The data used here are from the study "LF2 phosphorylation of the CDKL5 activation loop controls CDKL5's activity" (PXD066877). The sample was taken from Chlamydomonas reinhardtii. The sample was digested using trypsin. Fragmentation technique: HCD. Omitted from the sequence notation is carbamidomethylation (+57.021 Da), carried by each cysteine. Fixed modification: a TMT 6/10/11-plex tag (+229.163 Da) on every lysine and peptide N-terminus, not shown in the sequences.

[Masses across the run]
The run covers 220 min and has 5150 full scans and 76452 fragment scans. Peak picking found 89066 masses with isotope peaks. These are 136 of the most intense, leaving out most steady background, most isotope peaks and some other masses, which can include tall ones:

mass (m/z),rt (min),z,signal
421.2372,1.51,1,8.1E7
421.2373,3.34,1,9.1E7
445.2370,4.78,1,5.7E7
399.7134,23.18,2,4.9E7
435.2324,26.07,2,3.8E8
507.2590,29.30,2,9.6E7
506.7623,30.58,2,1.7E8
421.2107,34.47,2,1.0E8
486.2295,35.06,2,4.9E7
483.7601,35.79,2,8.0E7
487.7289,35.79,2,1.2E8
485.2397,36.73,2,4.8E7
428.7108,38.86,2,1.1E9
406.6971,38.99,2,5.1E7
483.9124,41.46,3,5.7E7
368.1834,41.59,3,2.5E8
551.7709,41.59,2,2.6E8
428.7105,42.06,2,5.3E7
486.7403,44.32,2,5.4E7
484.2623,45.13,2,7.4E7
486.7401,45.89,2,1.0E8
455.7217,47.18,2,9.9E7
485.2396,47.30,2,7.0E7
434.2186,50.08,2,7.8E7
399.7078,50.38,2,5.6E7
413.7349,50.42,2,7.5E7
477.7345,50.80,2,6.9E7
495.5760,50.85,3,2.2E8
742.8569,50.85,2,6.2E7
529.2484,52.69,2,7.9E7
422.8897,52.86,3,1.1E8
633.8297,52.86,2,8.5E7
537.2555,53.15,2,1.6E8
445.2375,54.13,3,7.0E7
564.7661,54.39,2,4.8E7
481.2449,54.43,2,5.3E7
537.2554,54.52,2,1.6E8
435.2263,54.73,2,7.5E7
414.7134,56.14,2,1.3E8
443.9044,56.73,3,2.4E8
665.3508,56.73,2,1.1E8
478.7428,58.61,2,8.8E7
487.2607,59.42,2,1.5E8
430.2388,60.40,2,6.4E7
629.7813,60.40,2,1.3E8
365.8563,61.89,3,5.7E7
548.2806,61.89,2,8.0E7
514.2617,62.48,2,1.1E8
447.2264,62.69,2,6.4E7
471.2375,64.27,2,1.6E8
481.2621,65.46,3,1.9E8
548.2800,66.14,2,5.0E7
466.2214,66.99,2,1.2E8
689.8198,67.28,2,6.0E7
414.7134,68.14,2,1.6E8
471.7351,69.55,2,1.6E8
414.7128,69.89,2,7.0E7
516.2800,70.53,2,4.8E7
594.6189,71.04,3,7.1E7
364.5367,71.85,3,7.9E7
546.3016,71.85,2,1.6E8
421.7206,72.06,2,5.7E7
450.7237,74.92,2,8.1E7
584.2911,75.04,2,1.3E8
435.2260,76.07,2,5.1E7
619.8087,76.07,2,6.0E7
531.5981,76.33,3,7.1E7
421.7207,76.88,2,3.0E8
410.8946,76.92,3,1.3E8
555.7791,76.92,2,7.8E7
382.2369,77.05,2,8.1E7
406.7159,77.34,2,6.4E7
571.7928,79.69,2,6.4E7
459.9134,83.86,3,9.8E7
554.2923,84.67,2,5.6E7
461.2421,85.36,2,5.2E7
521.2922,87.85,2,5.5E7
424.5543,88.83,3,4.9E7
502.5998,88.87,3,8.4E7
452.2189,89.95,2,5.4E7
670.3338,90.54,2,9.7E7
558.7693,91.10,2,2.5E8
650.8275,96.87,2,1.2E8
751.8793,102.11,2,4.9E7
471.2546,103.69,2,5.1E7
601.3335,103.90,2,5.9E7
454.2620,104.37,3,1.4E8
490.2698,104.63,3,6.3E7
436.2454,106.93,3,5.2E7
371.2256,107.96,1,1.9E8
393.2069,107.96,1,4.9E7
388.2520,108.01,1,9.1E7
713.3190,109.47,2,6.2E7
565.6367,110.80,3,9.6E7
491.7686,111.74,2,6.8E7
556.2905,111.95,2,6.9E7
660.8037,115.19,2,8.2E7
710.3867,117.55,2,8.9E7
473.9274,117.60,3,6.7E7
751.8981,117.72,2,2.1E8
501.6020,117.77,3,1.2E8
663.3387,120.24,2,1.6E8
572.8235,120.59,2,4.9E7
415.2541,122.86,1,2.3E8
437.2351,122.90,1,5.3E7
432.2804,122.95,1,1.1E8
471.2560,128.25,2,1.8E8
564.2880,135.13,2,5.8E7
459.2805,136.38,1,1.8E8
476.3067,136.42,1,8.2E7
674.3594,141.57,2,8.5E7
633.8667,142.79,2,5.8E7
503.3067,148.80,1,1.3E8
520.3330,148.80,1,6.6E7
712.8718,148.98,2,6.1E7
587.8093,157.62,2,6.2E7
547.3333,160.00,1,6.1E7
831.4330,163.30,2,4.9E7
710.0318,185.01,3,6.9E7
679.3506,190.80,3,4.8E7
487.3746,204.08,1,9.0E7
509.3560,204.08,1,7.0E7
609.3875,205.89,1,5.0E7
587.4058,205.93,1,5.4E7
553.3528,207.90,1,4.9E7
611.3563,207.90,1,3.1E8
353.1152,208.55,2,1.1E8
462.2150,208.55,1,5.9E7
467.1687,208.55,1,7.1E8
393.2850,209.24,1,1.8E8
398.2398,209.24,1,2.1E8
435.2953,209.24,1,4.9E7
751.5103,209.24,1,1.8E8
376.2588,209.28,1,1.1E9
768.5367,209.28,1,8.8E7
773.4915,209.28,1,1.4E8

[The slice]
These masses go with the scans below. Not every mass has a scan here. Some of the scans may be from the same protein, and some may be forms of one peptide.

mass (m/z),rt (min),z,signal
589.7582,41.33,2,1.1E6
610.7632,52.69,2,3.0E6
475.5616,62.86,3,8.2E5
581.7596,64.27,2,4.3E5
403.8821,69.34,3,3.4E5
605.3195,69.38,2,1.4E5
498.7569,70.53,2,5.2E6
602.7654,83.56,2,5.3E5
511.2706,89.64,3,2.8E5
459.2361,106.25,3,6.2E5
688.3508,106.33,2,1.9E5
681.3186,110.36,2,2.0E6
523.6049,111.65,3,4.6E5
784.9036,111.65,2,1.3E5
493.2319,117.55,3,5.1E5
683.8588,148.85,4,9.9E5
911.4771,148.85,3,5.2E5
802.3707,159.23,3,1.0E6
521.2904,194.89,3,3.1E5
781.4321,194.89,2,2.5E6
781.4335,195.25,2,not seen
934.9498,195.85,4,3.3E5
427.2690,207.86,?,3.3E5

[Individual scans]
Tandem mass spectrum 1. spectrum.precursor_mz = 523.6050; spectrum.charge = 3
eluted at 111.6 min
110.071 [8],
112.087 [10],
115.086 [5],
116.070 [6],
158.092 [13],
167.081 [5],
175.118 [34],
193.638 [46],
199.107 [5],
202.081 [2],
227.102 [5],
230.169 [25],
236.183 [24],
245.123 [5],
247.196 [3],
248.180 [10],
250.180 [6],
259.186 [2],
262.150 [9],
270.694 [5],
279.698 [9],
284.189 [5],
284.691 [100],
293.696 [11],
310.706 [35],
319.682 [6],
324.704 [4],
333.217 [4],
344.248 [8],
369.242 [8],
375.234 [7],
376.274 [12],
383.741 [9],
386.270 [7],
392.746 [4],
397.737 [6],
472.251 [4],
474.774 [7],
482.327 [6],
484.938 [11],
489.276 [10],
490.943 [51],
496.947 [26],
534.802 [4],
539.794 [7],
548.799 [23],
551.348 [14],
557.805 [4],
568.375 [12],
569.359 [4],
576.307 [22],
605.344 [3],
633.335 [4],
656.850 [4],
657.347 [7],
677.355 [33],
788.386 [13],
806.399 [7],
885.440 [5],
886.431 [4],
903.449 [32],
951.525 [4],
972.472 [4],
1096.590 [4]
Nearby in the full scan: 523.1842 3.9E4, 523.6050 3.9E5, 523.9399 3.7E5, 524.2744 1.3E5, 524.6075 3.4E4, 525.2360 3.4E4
Best match: RLS[+79.9663]PETSNLSR
Estimated confidence: 0.99
Matched peaks:
284.691: b3-H3PO4++
490.943: prec-H3PO4+++
193.638: b1++
175.118: y1
677.355: y6
903.449: y8
230.169: tag ion
548.799: b8-H3PO4++
576.307: y5
158.092: y1-NH3
788.386: y7-H2O
568.375: b3-H3PO4
489.276: y4
112.087: immonium R-NH3
262.150: y2
806.399: y7
386.270: b1
375.234: y3
482.327: b2-NH3
397.737: b5-H3PO4++
250.180: b2++
199.107: int PE-CO
227.102: int PE
885.440: y8-H2O
245.123: y2-NH3
472.251: y4-NH3
333.217: b4-H3PO4++
972.472: y9-H3PO4
1096.590: b8-H3PO4
605.344: b9-H3PO4++
202.081: int SN

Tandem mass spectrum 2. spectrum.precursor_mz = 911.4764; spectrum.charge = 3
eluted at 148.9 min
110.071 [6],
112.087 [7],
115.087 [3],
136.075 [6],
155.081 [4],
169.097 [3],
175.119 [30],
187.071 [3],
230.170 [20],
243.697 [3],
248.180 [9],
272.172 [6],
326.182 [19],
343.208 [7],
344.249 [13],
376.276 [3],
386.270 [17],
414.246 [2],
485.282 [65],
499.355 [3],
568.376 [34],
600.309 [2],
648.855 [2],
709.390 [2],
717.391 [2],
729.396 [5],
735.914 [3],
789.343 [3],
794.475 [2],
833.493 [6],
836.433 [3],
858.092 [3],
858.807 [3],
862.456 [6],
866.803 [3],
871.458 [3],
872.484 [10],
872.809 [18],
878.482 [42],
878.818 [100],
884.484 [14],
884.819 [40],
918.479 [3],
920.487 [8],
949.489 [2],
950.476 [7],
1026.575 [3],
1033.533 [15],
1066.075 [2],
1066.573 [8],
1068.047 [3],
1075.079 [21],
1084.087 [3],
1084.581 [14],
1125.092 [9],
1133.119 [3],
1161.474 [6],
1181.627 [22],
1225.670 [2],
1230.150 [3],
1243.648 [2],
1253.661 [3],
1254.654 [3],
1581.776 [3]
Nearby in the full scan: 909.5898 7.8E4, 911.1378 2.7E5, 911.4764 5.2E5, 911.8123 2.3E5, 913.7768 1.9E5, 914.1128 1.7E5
Best match: RLS[+79.9663]PETSNLSRPGSAAVVDAAPAR picked at isotope +1
Estimated confidence: 0.98
Matched peaks:
878.818: prec-H3PO4+++ M+1
485.282: y5
878.482: prec-H3PO4+++
568.376: b3-H3PO4
175.119: y1
1181.627: y13
1075.079: b19-H3PO4++
230.170: tag ion
326.182: y3-NH3
386.270: b1
1033.533: y21++
1084.581: y12
920.487: y19++
343.208: y3
112.087: immonium R-NH3
155.081: int PG
169.097: int AP
1068.047: y22-H3PO4++
187.071: int DA
499.355: b2
414.246: y4
648.855: b10-H3PO4++
600.309: y6
794.475: b5-H3PO4

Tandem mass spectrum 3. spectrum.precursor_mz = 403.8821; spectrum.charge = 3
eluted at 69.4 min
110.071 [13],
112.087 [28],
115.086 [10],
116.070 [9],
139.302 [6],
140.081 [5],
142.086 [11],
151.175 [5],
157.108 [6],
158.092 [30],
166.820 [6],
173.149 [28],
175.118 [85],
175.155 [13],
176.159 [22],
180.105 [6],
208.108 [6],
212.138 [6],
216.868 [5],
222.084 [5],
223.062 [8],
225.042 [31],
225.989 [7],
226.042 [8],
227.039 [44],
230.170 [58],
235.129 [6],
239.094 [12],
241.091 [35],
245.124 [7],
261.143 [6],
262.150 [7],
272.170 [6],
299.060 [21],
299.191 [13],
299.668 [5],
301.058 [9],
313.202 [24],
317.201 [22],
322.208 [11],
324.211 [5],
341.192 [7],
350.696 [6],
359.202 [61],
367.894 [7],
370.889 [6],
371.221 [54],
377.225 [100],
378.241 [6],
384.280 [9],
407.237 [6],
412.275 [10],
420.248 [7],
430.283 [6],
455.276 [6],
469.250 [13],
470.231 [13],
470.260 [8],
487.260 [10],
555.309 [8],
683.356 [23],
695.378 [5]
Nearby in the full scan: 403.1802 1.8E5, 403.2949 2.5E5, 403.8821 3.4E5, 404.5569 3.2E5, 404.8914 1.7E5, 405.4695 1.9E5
Best match: S[+79.9663]LGRQPSR
Estimated confidence: 0.99
Matched peaks:
175.118: y1
359.202: y3
230.170: tag ion
371.221: prec-H3PO4+++
158.092: y1-NH3
112.087: immonium R-NH3
313.202: b4-H3PO4++
683.356: y6-NH3
469.250: y4-H2O
470.231: y4-NH3
487.260: y4
412.275: b2-H3PO4
262.150: y2
341.192: y3-H2O
245.124: y2-NH3
350.696: y6++
157.108: y1-H2O
407.237: y7++
235.129: y4-H2O++
180.105: y3++

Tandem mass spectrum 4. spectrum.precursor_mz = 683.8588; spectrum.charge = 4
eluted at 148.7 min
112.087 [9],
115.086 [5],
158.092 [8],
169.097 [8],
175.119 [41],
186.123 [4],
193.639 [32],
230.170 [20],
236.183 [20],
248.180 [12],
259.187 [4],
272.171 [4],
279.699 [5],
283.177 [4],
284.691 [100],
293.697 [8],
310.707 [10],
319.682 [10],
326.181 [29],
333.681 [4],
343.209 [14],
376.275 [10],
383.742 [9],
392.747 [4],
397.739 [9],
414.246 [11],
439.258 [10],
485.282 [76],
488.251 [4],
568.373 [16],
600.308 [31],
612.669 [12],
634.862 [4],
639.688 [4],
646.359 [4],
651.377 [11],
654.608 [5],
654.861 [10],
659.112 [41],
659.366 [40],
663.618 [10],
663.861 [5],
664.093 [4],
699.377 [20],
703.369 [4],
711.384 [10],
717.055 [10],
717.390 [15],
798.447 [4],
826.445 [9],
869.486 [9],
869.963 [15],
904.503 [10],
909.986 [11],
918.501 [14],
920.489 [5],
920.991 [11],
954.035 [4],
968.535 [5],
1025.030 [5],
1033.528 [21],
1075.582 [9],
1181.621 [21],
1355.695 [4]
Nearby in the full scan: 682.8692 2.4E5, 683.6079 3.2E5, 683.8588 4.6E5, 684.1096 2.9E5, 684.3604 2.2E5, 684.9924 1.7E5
Best match: RLS[+79.9663]PETSNLSRPGSAAVVDAAPAR picked at isotope +1
Estimated confidence: 0.99
Matched peaks:
284.691: b3-H3PO4++
485.282: y5
175.119: y1
659.112: prec-H3PO4++++
659.366: prec-H3PO4++++ M+1
193.639: b1++
600.308: y6
326.181: y3-NH3
1181.621: y13
1033.528: y21++
699.377: y7
230.170: tag ion
568.373: b3-H3PO4
869.963: y18++
343.209: y3
918.501: b16-H3PO4++
920.991: y19++ M+1
414.246: y4
397.739: b5-H3PO4++
112.087: immonium R-NH3
826.445: y17++
869.486: y9
158.092: y1-NH3
169.097: int AP
920.489: y19++
1025.030: y21-NH3++
333.681: b3++
488.251: b6-H2O++
798.447: y8

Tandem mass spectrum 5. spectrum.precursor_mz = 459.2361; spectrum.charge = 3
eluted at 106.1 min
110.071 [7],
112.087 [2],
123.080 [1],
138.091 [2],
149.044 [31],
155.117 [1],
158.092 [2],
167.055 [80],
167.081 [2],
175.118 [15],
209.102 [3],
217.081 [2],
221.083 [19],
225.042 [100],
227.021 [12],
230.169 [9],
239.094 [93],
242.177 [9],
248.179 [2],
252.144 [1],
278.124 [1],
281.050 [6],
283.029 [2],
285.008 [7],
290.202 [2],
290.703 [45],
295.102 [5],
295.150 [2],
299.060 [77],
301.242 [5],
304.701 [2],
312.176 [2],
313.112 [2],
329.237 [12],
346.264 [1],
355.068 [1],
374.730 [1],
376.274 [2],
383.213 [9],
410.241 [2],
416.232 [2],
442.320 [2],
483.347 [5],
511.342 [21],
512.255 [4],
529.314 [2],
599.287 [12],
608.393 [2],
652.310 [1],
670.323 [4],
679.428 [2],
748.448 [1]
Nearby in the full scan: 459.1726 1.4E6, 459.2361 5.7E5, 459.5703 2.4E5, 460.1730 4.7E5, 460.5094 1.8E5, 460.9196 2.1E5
Best match: VLS[+79.9663]PASEAHR
Estimated confidence: 0.99
Matched peaks:
511.342: b3-H3PO4
175.118: y1
599.287: y5
329.237: b1
230.169: tag ion
383.213: y3
110.071: immonium H
301.242: a1
670.323: y6
512.255: y4
158.092: y1-NH3
442.320: b2
312.176: y2
295.150: y2-NH3
608.393: b4-H3PO4
112.087: immonium R-NH3
679.428: b5-H3PO4
652.310: y6-H2O

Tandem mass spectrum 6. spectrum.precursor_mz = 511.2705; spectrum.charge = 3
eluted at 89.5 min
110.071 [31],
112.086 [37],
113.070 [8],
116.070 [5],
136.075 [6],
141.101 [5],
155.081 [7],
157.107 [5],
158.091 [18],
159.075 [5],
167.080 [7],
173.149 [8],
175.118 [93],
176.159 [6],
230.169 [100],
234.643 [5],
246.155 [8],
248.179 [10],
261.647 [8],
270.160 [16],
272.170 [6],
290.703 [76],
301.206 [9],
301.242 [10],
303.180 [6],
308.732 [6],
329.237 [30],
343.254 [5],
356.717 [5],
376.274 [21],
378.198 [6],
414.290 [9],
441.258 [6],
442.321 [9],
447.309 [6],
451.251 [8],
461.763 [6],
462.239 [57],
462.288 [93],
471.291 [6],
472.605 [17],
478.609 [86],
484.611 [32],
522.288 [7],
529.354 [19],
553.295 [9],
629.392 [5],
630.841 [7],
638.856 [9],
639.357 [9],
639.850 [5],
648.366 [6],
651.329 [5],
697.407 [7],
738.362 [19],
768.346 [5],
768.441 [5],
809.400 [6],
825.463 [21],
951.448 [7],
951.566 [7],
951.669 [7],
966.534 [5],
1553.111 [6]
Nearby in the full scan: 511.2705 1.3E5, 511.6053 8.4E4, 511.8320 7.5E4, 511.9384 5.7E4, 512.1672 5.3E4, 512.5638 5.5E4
Compared with scan 5, this peptide measures about 156.10 Da heavier. The peaks in common include that scan's b1, b2 and y1.
Best match: VLS[+79.9663]PASEAHRR
Estimated confidence: 0.95
Matched peaks:
230.169: tag ion
175.118: y1
478.609: prec-H3PO4+++
462.239: y8++
112.086: immonium R-NH3
110.071: immonium H
329.237: b1
738.362: y6-NH3
158.091: y1-NH3
270.160: y4++
301.242: a1
442.321: b2
553.295: y10-H3PO4++
451.251: y3-NH3
261.647: y4-NH3++
522.288: y4-NH3
378.198: y6++
809.400: y7-NH3
157.107: y1-H2O
966.534: b8-H3PO4
234.643: y3++
651.329: y5-NH3

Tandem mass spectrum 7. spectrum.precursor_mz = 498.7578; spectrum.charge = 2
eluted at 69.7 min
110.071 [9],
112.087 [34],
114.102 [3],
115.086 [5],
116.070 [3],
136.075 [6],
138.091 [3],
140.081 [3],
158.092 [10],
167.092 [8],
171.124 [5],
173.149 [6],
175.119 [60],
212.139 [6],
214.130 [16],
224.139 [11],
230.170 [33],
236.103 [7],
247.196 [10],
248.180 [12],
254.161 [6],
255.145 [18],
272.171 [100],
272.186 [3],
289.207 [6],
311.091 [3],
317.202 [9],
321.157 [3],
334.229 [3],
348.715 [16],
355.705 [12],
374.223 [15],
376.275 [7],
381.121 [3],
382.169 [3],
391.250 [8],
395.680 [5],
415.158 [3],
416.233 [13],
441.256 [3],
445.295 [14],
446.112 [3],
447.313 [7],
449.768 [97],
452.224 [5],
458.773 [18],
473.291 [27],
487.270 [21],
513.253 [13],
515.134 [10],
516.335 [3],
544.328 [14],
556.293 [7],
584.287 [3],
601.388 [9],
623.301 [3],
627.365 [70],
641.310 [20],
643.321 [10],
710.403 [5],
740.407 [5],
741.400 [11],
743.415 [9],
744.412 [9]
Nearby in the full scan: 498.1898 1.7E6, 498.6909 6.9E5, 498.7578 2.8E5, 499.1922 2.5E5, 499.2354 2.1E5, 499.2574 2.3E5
Best match: SGVAT[+79.9663]PR
Estimated confidence: 0.85
Matched peaks:
272.171: y2
449.768: prec-H3PO4++
627.365: b5-H3PO4
175.119: y1
112.087: immonium R-NH3
230.170: tag ion
473.291: b3
255.145: y2-NH3
374.223: b2
544.328: b4
445.295: a3
158.092: y1-NH3
317.202: b1
289.207: a1
254.161: y2-H2O
516.335: a4

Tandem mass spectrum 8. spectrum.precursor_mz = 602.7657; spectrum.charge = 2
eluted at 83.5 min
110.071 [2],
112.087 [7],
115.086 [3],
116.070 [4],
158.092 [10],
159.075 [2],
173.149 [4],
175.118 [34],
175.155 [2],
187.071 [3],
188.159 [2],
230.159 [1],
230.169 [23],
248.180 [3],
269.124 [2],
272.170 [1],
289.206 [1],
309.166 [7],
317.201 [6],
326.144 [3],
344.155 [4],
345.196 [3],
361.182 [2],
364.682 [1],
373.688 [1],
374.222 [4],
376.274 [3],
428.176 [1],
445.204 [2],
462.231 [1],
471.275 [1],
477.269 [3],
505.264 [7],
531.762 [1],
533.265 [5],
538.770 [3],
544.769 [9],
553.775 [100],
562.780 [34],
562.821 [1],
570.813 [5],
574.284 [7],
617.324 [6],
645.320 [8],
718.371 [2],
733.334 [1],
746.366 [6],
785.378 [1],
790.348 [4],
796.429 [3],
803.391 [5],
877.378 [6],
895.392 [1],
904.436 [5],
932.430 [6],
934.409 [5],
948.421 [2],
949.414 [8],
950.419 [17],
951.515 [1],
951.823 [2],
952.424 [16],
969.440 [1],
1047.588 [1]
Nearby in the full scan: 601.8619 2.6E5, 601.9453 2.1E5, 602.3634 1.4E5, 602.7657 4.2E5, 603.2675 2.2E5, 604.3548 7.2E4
Best match: SGMS[+79.9663]ATGER
Estimated confidence: 0.99
Matched peaks:
553.775: prec-H3PO4++
175.118: y1
230.169: tag ion
158.092: y1-NH3
645.320: b5-H3PO4
574.284: b4-H3PO4
112.087: immonium R-NH3
505.264: b3
746.366: b6-H3PO4
317.201: b1
932.430: b8-H3PO4
533.265: y5
803.391: b7-H3PO4
374.222: b2
344.155: y3-NH3
790.348: y8-H3PO4
187.071: int GE
477.269: a3
159.075: int TG
361.182: y3
445.204: y4-NH3
289.206: a1
462.231: y4
733.334: y7-H3PO4

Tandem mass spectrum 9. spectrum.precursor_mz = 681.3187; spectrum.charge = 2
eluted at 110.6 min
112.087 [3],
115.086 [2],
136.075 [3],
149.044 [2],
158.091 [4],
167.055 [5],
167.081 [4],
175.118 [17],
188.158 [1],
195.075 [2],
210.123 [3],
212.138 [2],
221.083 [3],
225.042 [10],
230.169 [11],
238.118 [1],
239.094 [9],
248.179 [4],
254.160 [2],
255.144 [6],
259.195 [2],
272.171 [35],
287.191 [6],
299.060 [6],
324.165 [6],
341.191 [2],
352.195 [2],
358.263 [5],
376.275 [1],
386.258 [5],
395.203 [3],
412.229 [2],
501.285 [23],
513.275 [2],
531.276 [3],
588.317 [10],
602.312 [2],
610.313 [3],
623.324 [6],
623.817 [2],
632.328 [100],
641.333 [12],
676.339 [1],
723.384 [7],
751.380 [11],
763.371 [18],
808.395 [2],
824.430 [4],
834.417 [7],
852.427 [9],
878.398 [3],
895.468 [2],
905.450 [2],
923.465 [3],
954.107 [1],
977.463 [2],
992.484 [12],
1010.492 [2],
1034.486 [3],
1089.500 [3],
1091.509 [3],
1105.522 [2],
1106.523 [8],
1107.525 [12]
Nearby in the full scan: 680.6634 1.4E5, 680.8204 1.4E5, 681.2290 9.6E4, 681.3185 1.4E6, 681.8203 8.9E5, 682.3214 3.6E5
Best match: GVDSYTAS[+79.9663]PR
Estimated confidence: 0.99
Matched peaks:
632.328: prec-H3PO4++
272.171: y2
501.285: b3
763.371: y7-H3PO4
175.118: y1
992.484: b8-H3PO4
751.380: b5
230.169: tag ion
588.317: b4
852.427: b6
723.384: a5
834.417: b6-H2O
287.191: b1
255.144: y2-NH3
386.258: b2
358.263: a2
158.091: y1-NH3
824.430: a6
923.465: b7
136.075: immonium Y
878.398: y8-H3PO4
112.087: immonium R-NH3
412.229: y4-H3PO4
254.160: y2-H2O
905.450: b7-H2O
513.275: y5-H3PO4
341.191: y3-H3PO4
259.195: a1
977.463: y9-H3PO4
895.468: a7
676.339: y6-H3PO4

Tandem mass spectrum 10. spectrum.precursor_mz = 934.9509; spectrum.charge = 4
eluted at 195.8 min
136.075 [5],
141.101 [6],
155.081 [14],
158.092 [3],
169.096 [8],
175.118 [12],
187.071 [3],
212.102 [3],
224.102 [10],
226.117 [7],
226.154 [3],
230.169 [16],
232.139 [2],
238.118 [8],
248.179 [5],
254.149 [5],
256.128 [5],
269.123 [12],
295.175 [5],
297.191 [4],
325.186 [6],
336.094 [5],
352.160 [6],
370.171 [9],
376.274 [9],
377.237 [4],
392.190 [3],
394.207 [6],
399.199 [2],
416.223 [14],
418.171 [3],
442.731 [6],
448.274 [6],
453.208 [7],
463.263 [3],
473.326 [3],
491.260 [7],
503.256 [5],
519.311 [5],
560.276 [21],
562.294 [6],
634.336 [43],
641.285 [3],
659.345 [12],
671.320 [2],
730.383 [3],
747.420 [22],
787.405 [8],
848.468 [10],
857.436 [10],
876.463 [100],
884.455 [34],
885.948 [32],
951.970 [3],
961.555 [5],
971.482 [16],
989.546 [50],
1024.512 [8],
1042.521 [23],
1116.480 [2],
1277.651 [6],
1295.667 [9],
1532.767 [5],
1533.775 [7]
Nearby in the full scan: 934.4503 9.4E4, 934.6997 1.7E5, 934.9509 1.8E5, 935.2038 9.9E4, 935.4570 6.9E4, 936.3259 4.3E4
Best match: FAADLEIPGNTTSTAGEEAPAS[+79.9663]PGVASPGAVGSPSGR picked at isotope +2
Estimated confidence: 0.80
Alternative assignments: FAADLEIPGNTTS[+79.9663]TAGEEAPASPGVASPGAVGSPSGR picked at isotope +2 (prob. 0.05)
Too few site-determining ions to place the modification firmly.
Matched peaks (first sequence):
876.463: b6
989.546: b7
634.336: b4
884.455: y10
1042.521: y12
747.420: b5
560.276: y6
971.482: y11
230.169: tag ion
155.081: int PG
416.223: y4
269.123: int PGN
175.118: y1
659.345: y7
848.468: a6
370.171: int PGNT
1295.667: y15
1024.512: y12-H2O
787.405: y9
169.096: int AP
238.118: int ASP-H2O
1533.775: y18-H3PO4 M+1
226.117: int PGA
448.274: b2
1277.651: y15-H2O
562.294: y13-H2O++
394.207: y9++
442.731: y10++
325.186: int PGVA
141.101: int AP-CO
961.555: a7
519.311: b3
254.149: int PGV
336.094: int PAS[+79.9663]
1532.767: y18-H3PO4
503.256: y5
256.128: int ASP
377.237: b1
730.383: y8
187.071: int AD
158.092: y1-NH3
232.139: y2
399.199: y4-NH3

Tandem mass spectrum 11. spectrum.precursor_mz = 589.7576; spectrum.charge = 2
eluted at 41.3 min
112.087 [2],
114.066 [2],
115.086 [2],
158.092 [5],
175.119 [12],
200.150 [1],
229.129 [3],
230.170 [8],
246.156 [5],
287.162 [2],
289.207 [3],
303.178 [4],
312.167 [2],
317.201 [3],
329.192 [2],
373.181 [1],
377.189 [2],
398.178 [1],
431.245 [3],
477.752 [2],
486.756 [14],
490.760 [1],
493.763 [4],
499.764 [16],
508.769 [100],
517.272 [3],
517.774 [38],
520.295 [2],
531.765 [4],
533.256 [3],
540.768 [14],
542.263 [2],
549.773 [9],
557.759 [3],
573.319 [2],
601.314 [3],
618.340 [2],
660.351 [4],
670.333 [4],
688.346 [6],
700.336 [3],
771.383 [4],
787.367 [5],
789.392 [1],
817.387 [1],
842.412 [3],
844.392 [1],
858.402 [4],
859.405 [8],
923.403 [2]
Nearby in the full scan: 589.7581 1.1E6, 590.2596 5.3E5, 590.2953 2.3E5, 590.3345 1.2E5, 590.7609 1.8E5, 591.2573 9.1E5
Best match: SGGS[+79.9663]TSM[+15.9949]AR
Estimated confidence: 0.45
Alternative assignments: SGGST[+79.9663]SM[+15.9949]AR (prob. 0.35); SGGSTS[+79.9663]M[+15.9949]AR (prob. 0.20)
Too few site-determining ions to place the modification firmly.
Matched peaks (first sequence):
540.768: prec-H3PO4++
175.119: y1
230.170: tag ion
688.346: b6-H3PO4
158.092: y1-NH3
246.156: y2
229.129: y2-NH3
317.201: b1
557.759: prec-CH4SO++
601.314: b5-H3PO4
431.245: b3
517.272: y5-CH4SO
289.207: a1
112.087: immonium R-NH3
329.192: y3-CH4SO

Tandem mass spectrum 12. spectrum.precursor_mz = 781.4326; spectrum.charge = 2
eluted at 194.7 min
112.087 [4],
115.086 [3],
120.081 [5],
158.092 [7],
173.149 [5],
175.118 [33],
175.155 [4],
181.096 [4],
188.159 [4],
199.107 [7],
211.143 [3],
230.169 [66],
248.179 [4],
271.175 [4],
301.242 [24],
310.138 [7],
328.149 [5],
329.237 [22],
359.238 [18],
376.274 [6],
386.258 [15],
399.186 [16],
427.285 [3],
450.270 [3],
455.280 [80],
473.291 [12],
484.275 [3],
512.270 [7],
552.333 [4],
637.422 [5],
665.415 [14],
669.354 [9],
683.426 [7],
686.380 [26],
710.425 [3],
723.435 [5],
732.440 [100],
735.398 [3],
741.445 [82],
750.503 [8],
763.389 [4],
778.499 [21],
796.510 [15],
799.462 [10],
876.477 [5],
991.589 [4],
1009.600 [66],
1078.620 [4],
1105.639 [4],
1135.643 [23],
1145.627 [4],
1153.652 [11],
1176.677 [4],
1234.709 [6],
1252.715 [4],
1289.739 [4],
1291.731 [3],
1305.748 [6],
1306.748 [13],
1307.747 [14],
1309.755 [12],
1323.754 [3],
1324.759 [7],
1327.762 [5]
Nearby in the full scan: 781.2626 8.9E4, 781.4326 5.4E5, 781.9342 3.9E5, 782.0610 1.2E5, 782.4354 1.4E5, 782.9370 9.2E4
Best match: VGS[+79.9663]PLLPTEAIR
Estimated confidence: 0.99
Matched peaks:
732.440: prec-H3PO4++
455.280: b3-H3PO4
230.169: tag ion
1009.600: y9
175.118: y1
686.380: y6
301.242: a1
1135.643: y11-H3PO4
329.237: b1
778.499: b6-H3PO4
359.238: y3
399.186: int PTEA
386.258: b2
665.415: b5-H3PO4
799.462: y7
669.354: y6-NH3
512.270: int PTEAI
199.107: int PT
158.092: y1-NH3
310.138: int PTE-H2O
328.149: int PTE
876.477: b6
763.389: b5
1176.677: b10-H3PO4
1078.620: y10-H3PO4
991.589: y9-H2O
1105.639: b9-H3PO4
552.333: b4-H3PO4
271.175: y2-NH3
112.087: immonium R-NH3
181.096: int PT-H2O
735.398: a5
211.143: int PL

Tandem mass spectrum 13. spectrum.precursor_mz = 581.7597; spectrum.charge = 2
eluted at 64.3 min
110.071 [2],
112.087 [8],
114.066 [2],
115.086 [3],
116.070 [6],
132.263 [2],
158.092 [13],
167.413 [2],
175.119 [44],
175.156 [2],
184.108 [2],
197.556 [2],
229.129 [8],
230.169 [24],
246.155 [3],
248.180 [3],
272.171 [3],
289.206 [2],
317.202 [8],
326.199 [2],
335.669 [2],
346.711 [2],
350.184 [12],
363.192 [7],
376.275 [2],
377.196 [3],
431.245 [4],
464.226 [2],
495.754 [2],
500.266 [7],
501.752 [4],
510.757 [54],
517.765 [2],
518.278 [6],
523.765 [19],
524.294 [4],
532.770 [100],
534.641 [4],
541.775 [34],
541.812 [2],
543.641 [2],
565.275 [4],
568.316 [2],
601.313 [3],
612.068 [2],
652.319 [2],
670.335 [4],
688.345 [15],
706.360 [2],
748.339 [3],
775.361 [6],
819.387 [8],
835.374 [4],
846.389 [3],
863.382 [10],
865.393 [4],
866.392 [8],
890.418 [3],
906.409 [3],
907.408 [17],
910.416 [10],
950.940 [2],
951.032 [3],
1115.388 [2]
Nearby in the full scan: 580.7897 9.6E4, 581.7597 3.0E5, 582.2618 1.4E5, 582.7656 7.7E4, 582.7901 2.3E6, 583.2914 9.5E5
Best match: SGGS[+79.9663]TSMAR
Estimated confidence: 0.80
Alternative assignments: SGGST[+79.9663]SMAR (prob. 0.15)
Too few site-determining ions to place the modification firmly.
Matched peaks (first sequence):
532.770: prec-H3PO4++
175.119: y1
230.169: tag ion
688.345: b6-H3PO4
158.092: y1-NH3
112.087: immonium R-NH3
229.129: y2-NH3
819.387: b7-H3PO4
317.202: b1
500.266: b4-H3PO4
565.275: y5
431.245: b3
246.155: y2
377.196: y3
748.339: y8-H3PO4
601.313: b5-H3PO4
890.418: b8-H3PO4
464.226: y4
289.206: a1

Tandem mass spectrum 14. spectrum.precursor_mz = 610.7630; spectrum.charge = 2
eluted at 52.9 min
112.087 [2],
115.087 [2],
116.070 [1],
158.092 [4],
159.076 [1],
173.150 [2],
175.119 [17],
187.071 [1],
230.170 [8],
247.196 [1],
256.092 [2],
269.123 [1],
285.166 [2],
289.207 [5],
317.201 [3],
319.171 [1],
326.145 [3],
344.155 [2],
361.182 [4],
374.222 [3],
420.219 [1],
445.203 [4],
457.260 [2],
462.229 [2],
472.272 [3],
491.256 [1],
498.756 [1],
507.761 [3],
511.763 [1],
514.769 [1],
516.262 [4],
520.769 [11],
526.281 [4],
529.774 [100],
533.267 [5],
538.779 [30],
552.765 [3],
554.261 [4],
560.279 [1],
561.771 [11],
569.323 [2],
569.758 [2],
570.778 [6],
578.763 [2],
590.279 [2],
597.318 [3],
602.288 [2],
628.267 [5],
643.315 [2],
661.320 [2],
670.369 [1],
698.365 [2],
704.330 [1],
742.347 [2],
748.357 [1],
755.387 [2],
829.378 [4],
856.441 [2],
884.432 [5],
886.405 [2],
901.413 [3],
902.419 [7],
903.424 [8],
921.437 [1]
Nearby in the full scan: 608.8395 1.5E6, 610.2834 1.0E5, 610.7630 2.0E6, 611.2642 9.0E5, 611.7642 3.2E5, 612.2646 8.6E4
Compared with scan 8, the neutral mass is about 15.99 Da heavier. Shared peaks include scan 8's b1, b2, y1, y3, y4 and y5.
Best match: SGM[+15.9949]S[+79.9663]ATGER
Estimated confidence: 0.99
Matched peaks:
175.119: y1
561.771: prec-H3PO4++
230.170: tag ion
533.267: y5
289.207: a1
361.182: y3
445.203: y4-NH3
158.092: y1-NH3
317.201: b1
374.222: b2
344.155: y3-NH3
457.260: b3-CH4SO
112.087: immonium R-NH3
462.229: y4
661.320: b5-H3PO4
602.288: y6-H3PO4
578.763: prec-CH4SO++
590.279: b4-H3PO4

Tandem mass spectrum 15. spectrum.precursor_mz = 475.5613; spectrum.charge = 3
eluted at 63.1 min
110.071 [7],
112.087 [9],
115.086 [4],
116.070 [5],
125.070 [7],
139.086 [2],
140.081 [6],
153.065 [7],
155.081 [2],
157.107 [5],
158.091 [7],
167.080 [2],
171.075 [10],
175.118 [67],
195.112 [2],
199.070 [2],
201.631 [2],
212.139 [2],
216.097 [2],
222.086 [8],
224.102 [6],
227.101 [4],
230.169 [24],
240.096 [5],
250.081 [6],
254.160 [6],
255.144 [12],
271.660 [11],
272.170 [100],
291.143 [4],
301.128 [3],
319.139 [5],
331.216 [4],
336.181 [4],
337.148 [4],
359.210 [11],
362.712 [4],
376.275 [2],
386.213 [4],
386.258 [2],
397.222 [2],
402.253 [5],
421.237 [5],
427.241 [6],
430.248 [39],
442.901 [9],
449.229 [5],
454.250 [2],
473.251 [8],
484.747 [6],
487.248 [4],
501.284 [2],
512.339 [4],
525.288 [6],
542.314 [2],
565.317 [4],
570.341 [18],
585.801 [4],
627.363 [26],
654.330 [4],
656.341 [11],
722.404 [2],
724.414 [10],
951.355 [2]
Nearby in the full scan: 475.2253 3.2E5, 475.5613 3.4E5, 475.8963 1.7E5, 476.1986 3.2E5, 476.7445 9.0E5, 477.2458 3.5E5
Best match: EAPEEAS[+79.9663]ARR
Estimated confidence: 0.99
Matched peaks:
175.118: y1
430.248: b2
230.169: tag ion
271.660: y5-H3PO4++
656.341: b4
359.210: b1
442.901: prec-H3PO4+++
112.087: immonium R-NH3
158.091: y1-NH3
484.747: y9-H3PO4++
449.229: y8-H3PO4++
402.253: y3
157.107: y1-H2O
336.181: y6-H3PO4++
331.216: y2
542.314: y5-H3PO4
201.631: y3++

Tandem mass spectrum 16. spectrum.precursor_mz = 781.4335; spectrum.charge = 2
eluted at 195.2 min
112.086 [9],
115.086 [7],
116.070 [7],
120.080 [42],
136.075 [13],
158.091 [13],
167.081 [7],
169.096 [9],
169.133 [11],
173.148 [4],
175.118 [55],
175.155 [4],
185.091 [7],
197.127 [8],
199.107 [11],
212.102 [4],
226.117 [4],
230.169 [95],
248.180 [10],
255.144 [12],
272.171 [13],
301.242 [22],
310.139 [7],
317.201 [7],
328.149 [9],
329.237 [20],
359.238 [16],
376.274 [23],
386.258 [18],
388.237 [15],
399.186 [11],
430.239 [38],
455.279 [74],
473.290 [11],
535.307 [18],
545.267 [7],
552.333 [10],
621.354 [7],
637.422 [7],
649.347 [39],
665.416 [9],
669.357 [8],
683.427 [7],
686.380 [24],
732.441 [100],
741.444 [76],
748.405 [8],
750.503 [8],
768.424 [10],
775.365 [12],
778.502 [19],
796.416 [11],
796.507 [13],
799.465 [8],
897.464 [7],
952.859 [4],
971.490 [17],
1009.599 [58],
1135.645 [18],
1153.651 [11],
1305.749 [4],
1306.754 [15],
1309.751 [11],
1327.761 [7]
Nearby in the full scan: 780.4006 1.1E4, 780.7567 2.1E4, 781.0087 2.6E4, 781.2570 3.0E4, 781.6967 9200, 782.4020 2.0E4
Same precursor as scan 12. Recurring here: scan 12's b1, b2, y1, y3, y6, y7 and y9.
Best match: VGS[+79.9663]PLLPTEAIR
Estimated confidence: 0.99
Matched peaks:
732.441: prec-H3PO4++
230.169: tag ion
455.279: b3-H3PO4
1009.599: y9
175.118: y1
686.380: y6
301.242: a1
329.237: b1
778.502: b6-H3PO4
386.258: b2
1135.645: y11-H3PO4
359.238: y3
158.091: y1-NH3
399.186: int PTEA
199.107: int PT
552.333: b4-H3PO4
112.086: immonium R-NH3
665.416: b5-H3PO4
328.149: int PTE
799.465: y7
669.357: y6-NH3
310.139: int PTE-H2O

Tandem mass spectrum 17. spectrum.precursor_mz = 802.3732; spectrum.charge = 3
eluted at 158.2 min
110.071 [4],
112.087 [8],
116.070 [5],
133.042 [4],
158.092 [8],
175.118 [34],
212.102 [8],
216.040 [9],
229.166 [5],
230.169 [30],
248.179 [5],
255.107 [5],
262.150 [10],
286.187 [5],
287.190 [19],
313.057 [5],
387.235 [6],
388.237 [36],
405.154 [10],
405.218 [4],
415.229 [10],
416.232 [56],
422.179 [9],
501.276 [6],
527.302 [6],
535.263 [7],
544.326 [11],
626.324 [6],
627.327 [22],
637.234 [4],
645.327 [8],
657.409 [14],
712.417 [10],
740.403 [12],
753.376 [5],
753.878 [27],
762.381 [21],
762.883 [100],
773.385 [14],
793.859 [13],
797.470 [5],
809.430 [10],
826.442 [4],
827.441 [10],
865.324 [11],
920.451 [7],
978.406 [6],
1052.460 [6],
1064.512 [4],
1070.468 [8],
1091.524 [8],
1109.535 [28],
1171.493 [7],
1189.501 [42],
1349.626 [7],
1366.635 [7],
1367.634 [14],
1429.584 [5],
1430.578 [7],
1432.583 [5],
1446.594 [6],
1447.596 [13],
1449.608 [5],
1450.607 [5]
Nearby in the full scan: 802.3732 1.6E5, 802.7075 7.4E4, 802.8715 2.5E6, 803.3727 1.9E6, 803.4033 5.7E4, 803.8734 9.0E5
Best match: VSQLM[+15.9949]GQGS[+79.9663]QGSFGAGSPSAAR
Estimated confidence: 0.80
Alternative assignments: VSQLM[+15.9949]GQGSQGS[+79.9663]FGAGSPSAAR (prob. 0.10)
Too few site-determining ions to place the modification firmly.
Matched peaks (first sequence):
175.118: y1
230.169: tag ion
657.409: b4
773.385: y9
544.326: b3
645.327: y7
158.092: y1-NH3
112.087: immonium R-NH3
920.451: y10
501.276: y5
527.302: b3-NH3
797.470: b6-CH4SO
1064.512: y12

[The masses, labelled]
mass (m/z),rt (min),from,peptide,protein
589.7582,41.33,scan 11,SGGS[+79.9663]TSM[+15.9949]AR (site uncertain),C-type lectin domain-containing protein (A0A2K3DRP3)
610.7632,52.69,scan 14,SGM[+15.9949]S[+79.9663]ATGER,C-type lectin domain-containing protein (A0A2K3DRP3)
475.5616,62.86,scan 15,EAPEEAS[+79.9663]ARR,C-type lectin domain-containing protein (A0A2K3DRP3)
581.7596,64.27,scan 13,SGGS[+79.9663]TSMAR (site uncertain),C-type lectin domain-containing protein (A0A2K3DRP3)
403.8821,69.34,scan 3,S[+79.9663]LGRQPSR,C-type lectin domain-containing protein (A0A2K3DRP3)
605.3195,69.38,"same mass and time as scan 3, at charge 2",S[+79.9663]LGRQPSR,C-type lectin domain-containing protein (A0A2K3DRP3)
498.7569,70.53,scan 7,SGVAT[+79.9663]PR,C-type lectin domain-containing protein (A0A2K3DRP3)
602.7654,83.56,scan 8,SGMS[+79.9663]ATGER,C-type lectin domain-containing protein (A0A2K3DRP3)
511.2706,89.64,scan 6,VLS[+79.9663]PASEAHRR,C-type lectin domain-containing protein (A0A2K3DRP3)
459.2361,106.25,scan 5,VLS[+79.9663]PASEAHR,C-type lectin domain-containing protein (A0A2K3DRP3)
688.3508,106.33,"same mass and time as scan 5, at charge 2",VLS[+79.9663]PASEAHR,C-type lectin domain-containing protein (A0A2K3DRP3)
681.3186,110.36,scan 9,GVDSYTAS[+79.9663]PR,C-type lectin domain-containing protein (A0A2K3DRP3)
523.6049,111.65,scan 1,RLS[+79.9663]PETSNLSR,C-type lectin domain-containing protein (A0A2K3DRP3)
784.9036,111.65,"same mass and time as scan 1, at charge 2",RLS[+79.9663]PETSNLSR,C-type lectin domain-containing protein (A0A2K3DRP3)
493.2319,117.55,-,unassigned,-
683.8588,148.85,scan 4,RLS[+79.9663]PETSNLSRPGSAAVVDAAPAR picked at isotope +1,C-type lectin domain-containing protein (A0A2K3DRP3)
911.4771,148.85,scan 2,RLS[+79.9663]PETSNLSRPGSAAVVDAAPAR picked at isotope +1,C-type lectin domain-containing protein (A0A2K3DRP3)
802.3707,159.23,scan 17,VSQLM[+15.9949]GQGS[+79.9663]QGSFGAGSPSAAR (site uncertain),C-type lectin domain-containing protein (A0A2K3DRP3)
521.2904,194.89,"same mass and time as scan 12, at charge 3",VGS[+79.9663]PLLPTEAIR,C-type lectin domain-containing protein (A0A2K3DRP3)
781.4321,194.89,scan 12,VGS[+79.9663]PLLPTEAIR,C-type lectin domain-containing protein (A0A2K3DRP3)
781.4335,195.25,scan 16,VGS[+79.9663]PLLPTEAIR,C-type lectin domain-containing protein (A0A2K3DRP3)
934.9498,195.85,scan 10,FAADLEIPGNTTSTAGEEAPAS[+79.9663]PGVASPGAVGSPSGR picked at isotope +2 (site uncertain),C-type lectin domain-containing protein (A0A2K3DRP3)
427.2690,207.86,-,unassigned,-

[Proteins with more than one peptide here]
- Scans 1, 2, 3, 4, 5, 6, 7, 8, 9, 10, 11, 12, 13, 14, 15, 16 and 17: 13 peptides of C-type lectin domain-containing protein (CHLRE_06g309951v5, A0A2K3DRP3). These scans cover residues 6739-6775, 6944-6959, 7130-7139, 7322-7332, 7344-7389, 7454-7461, 7781-7789 and 7921-7942 of its 7988 residues.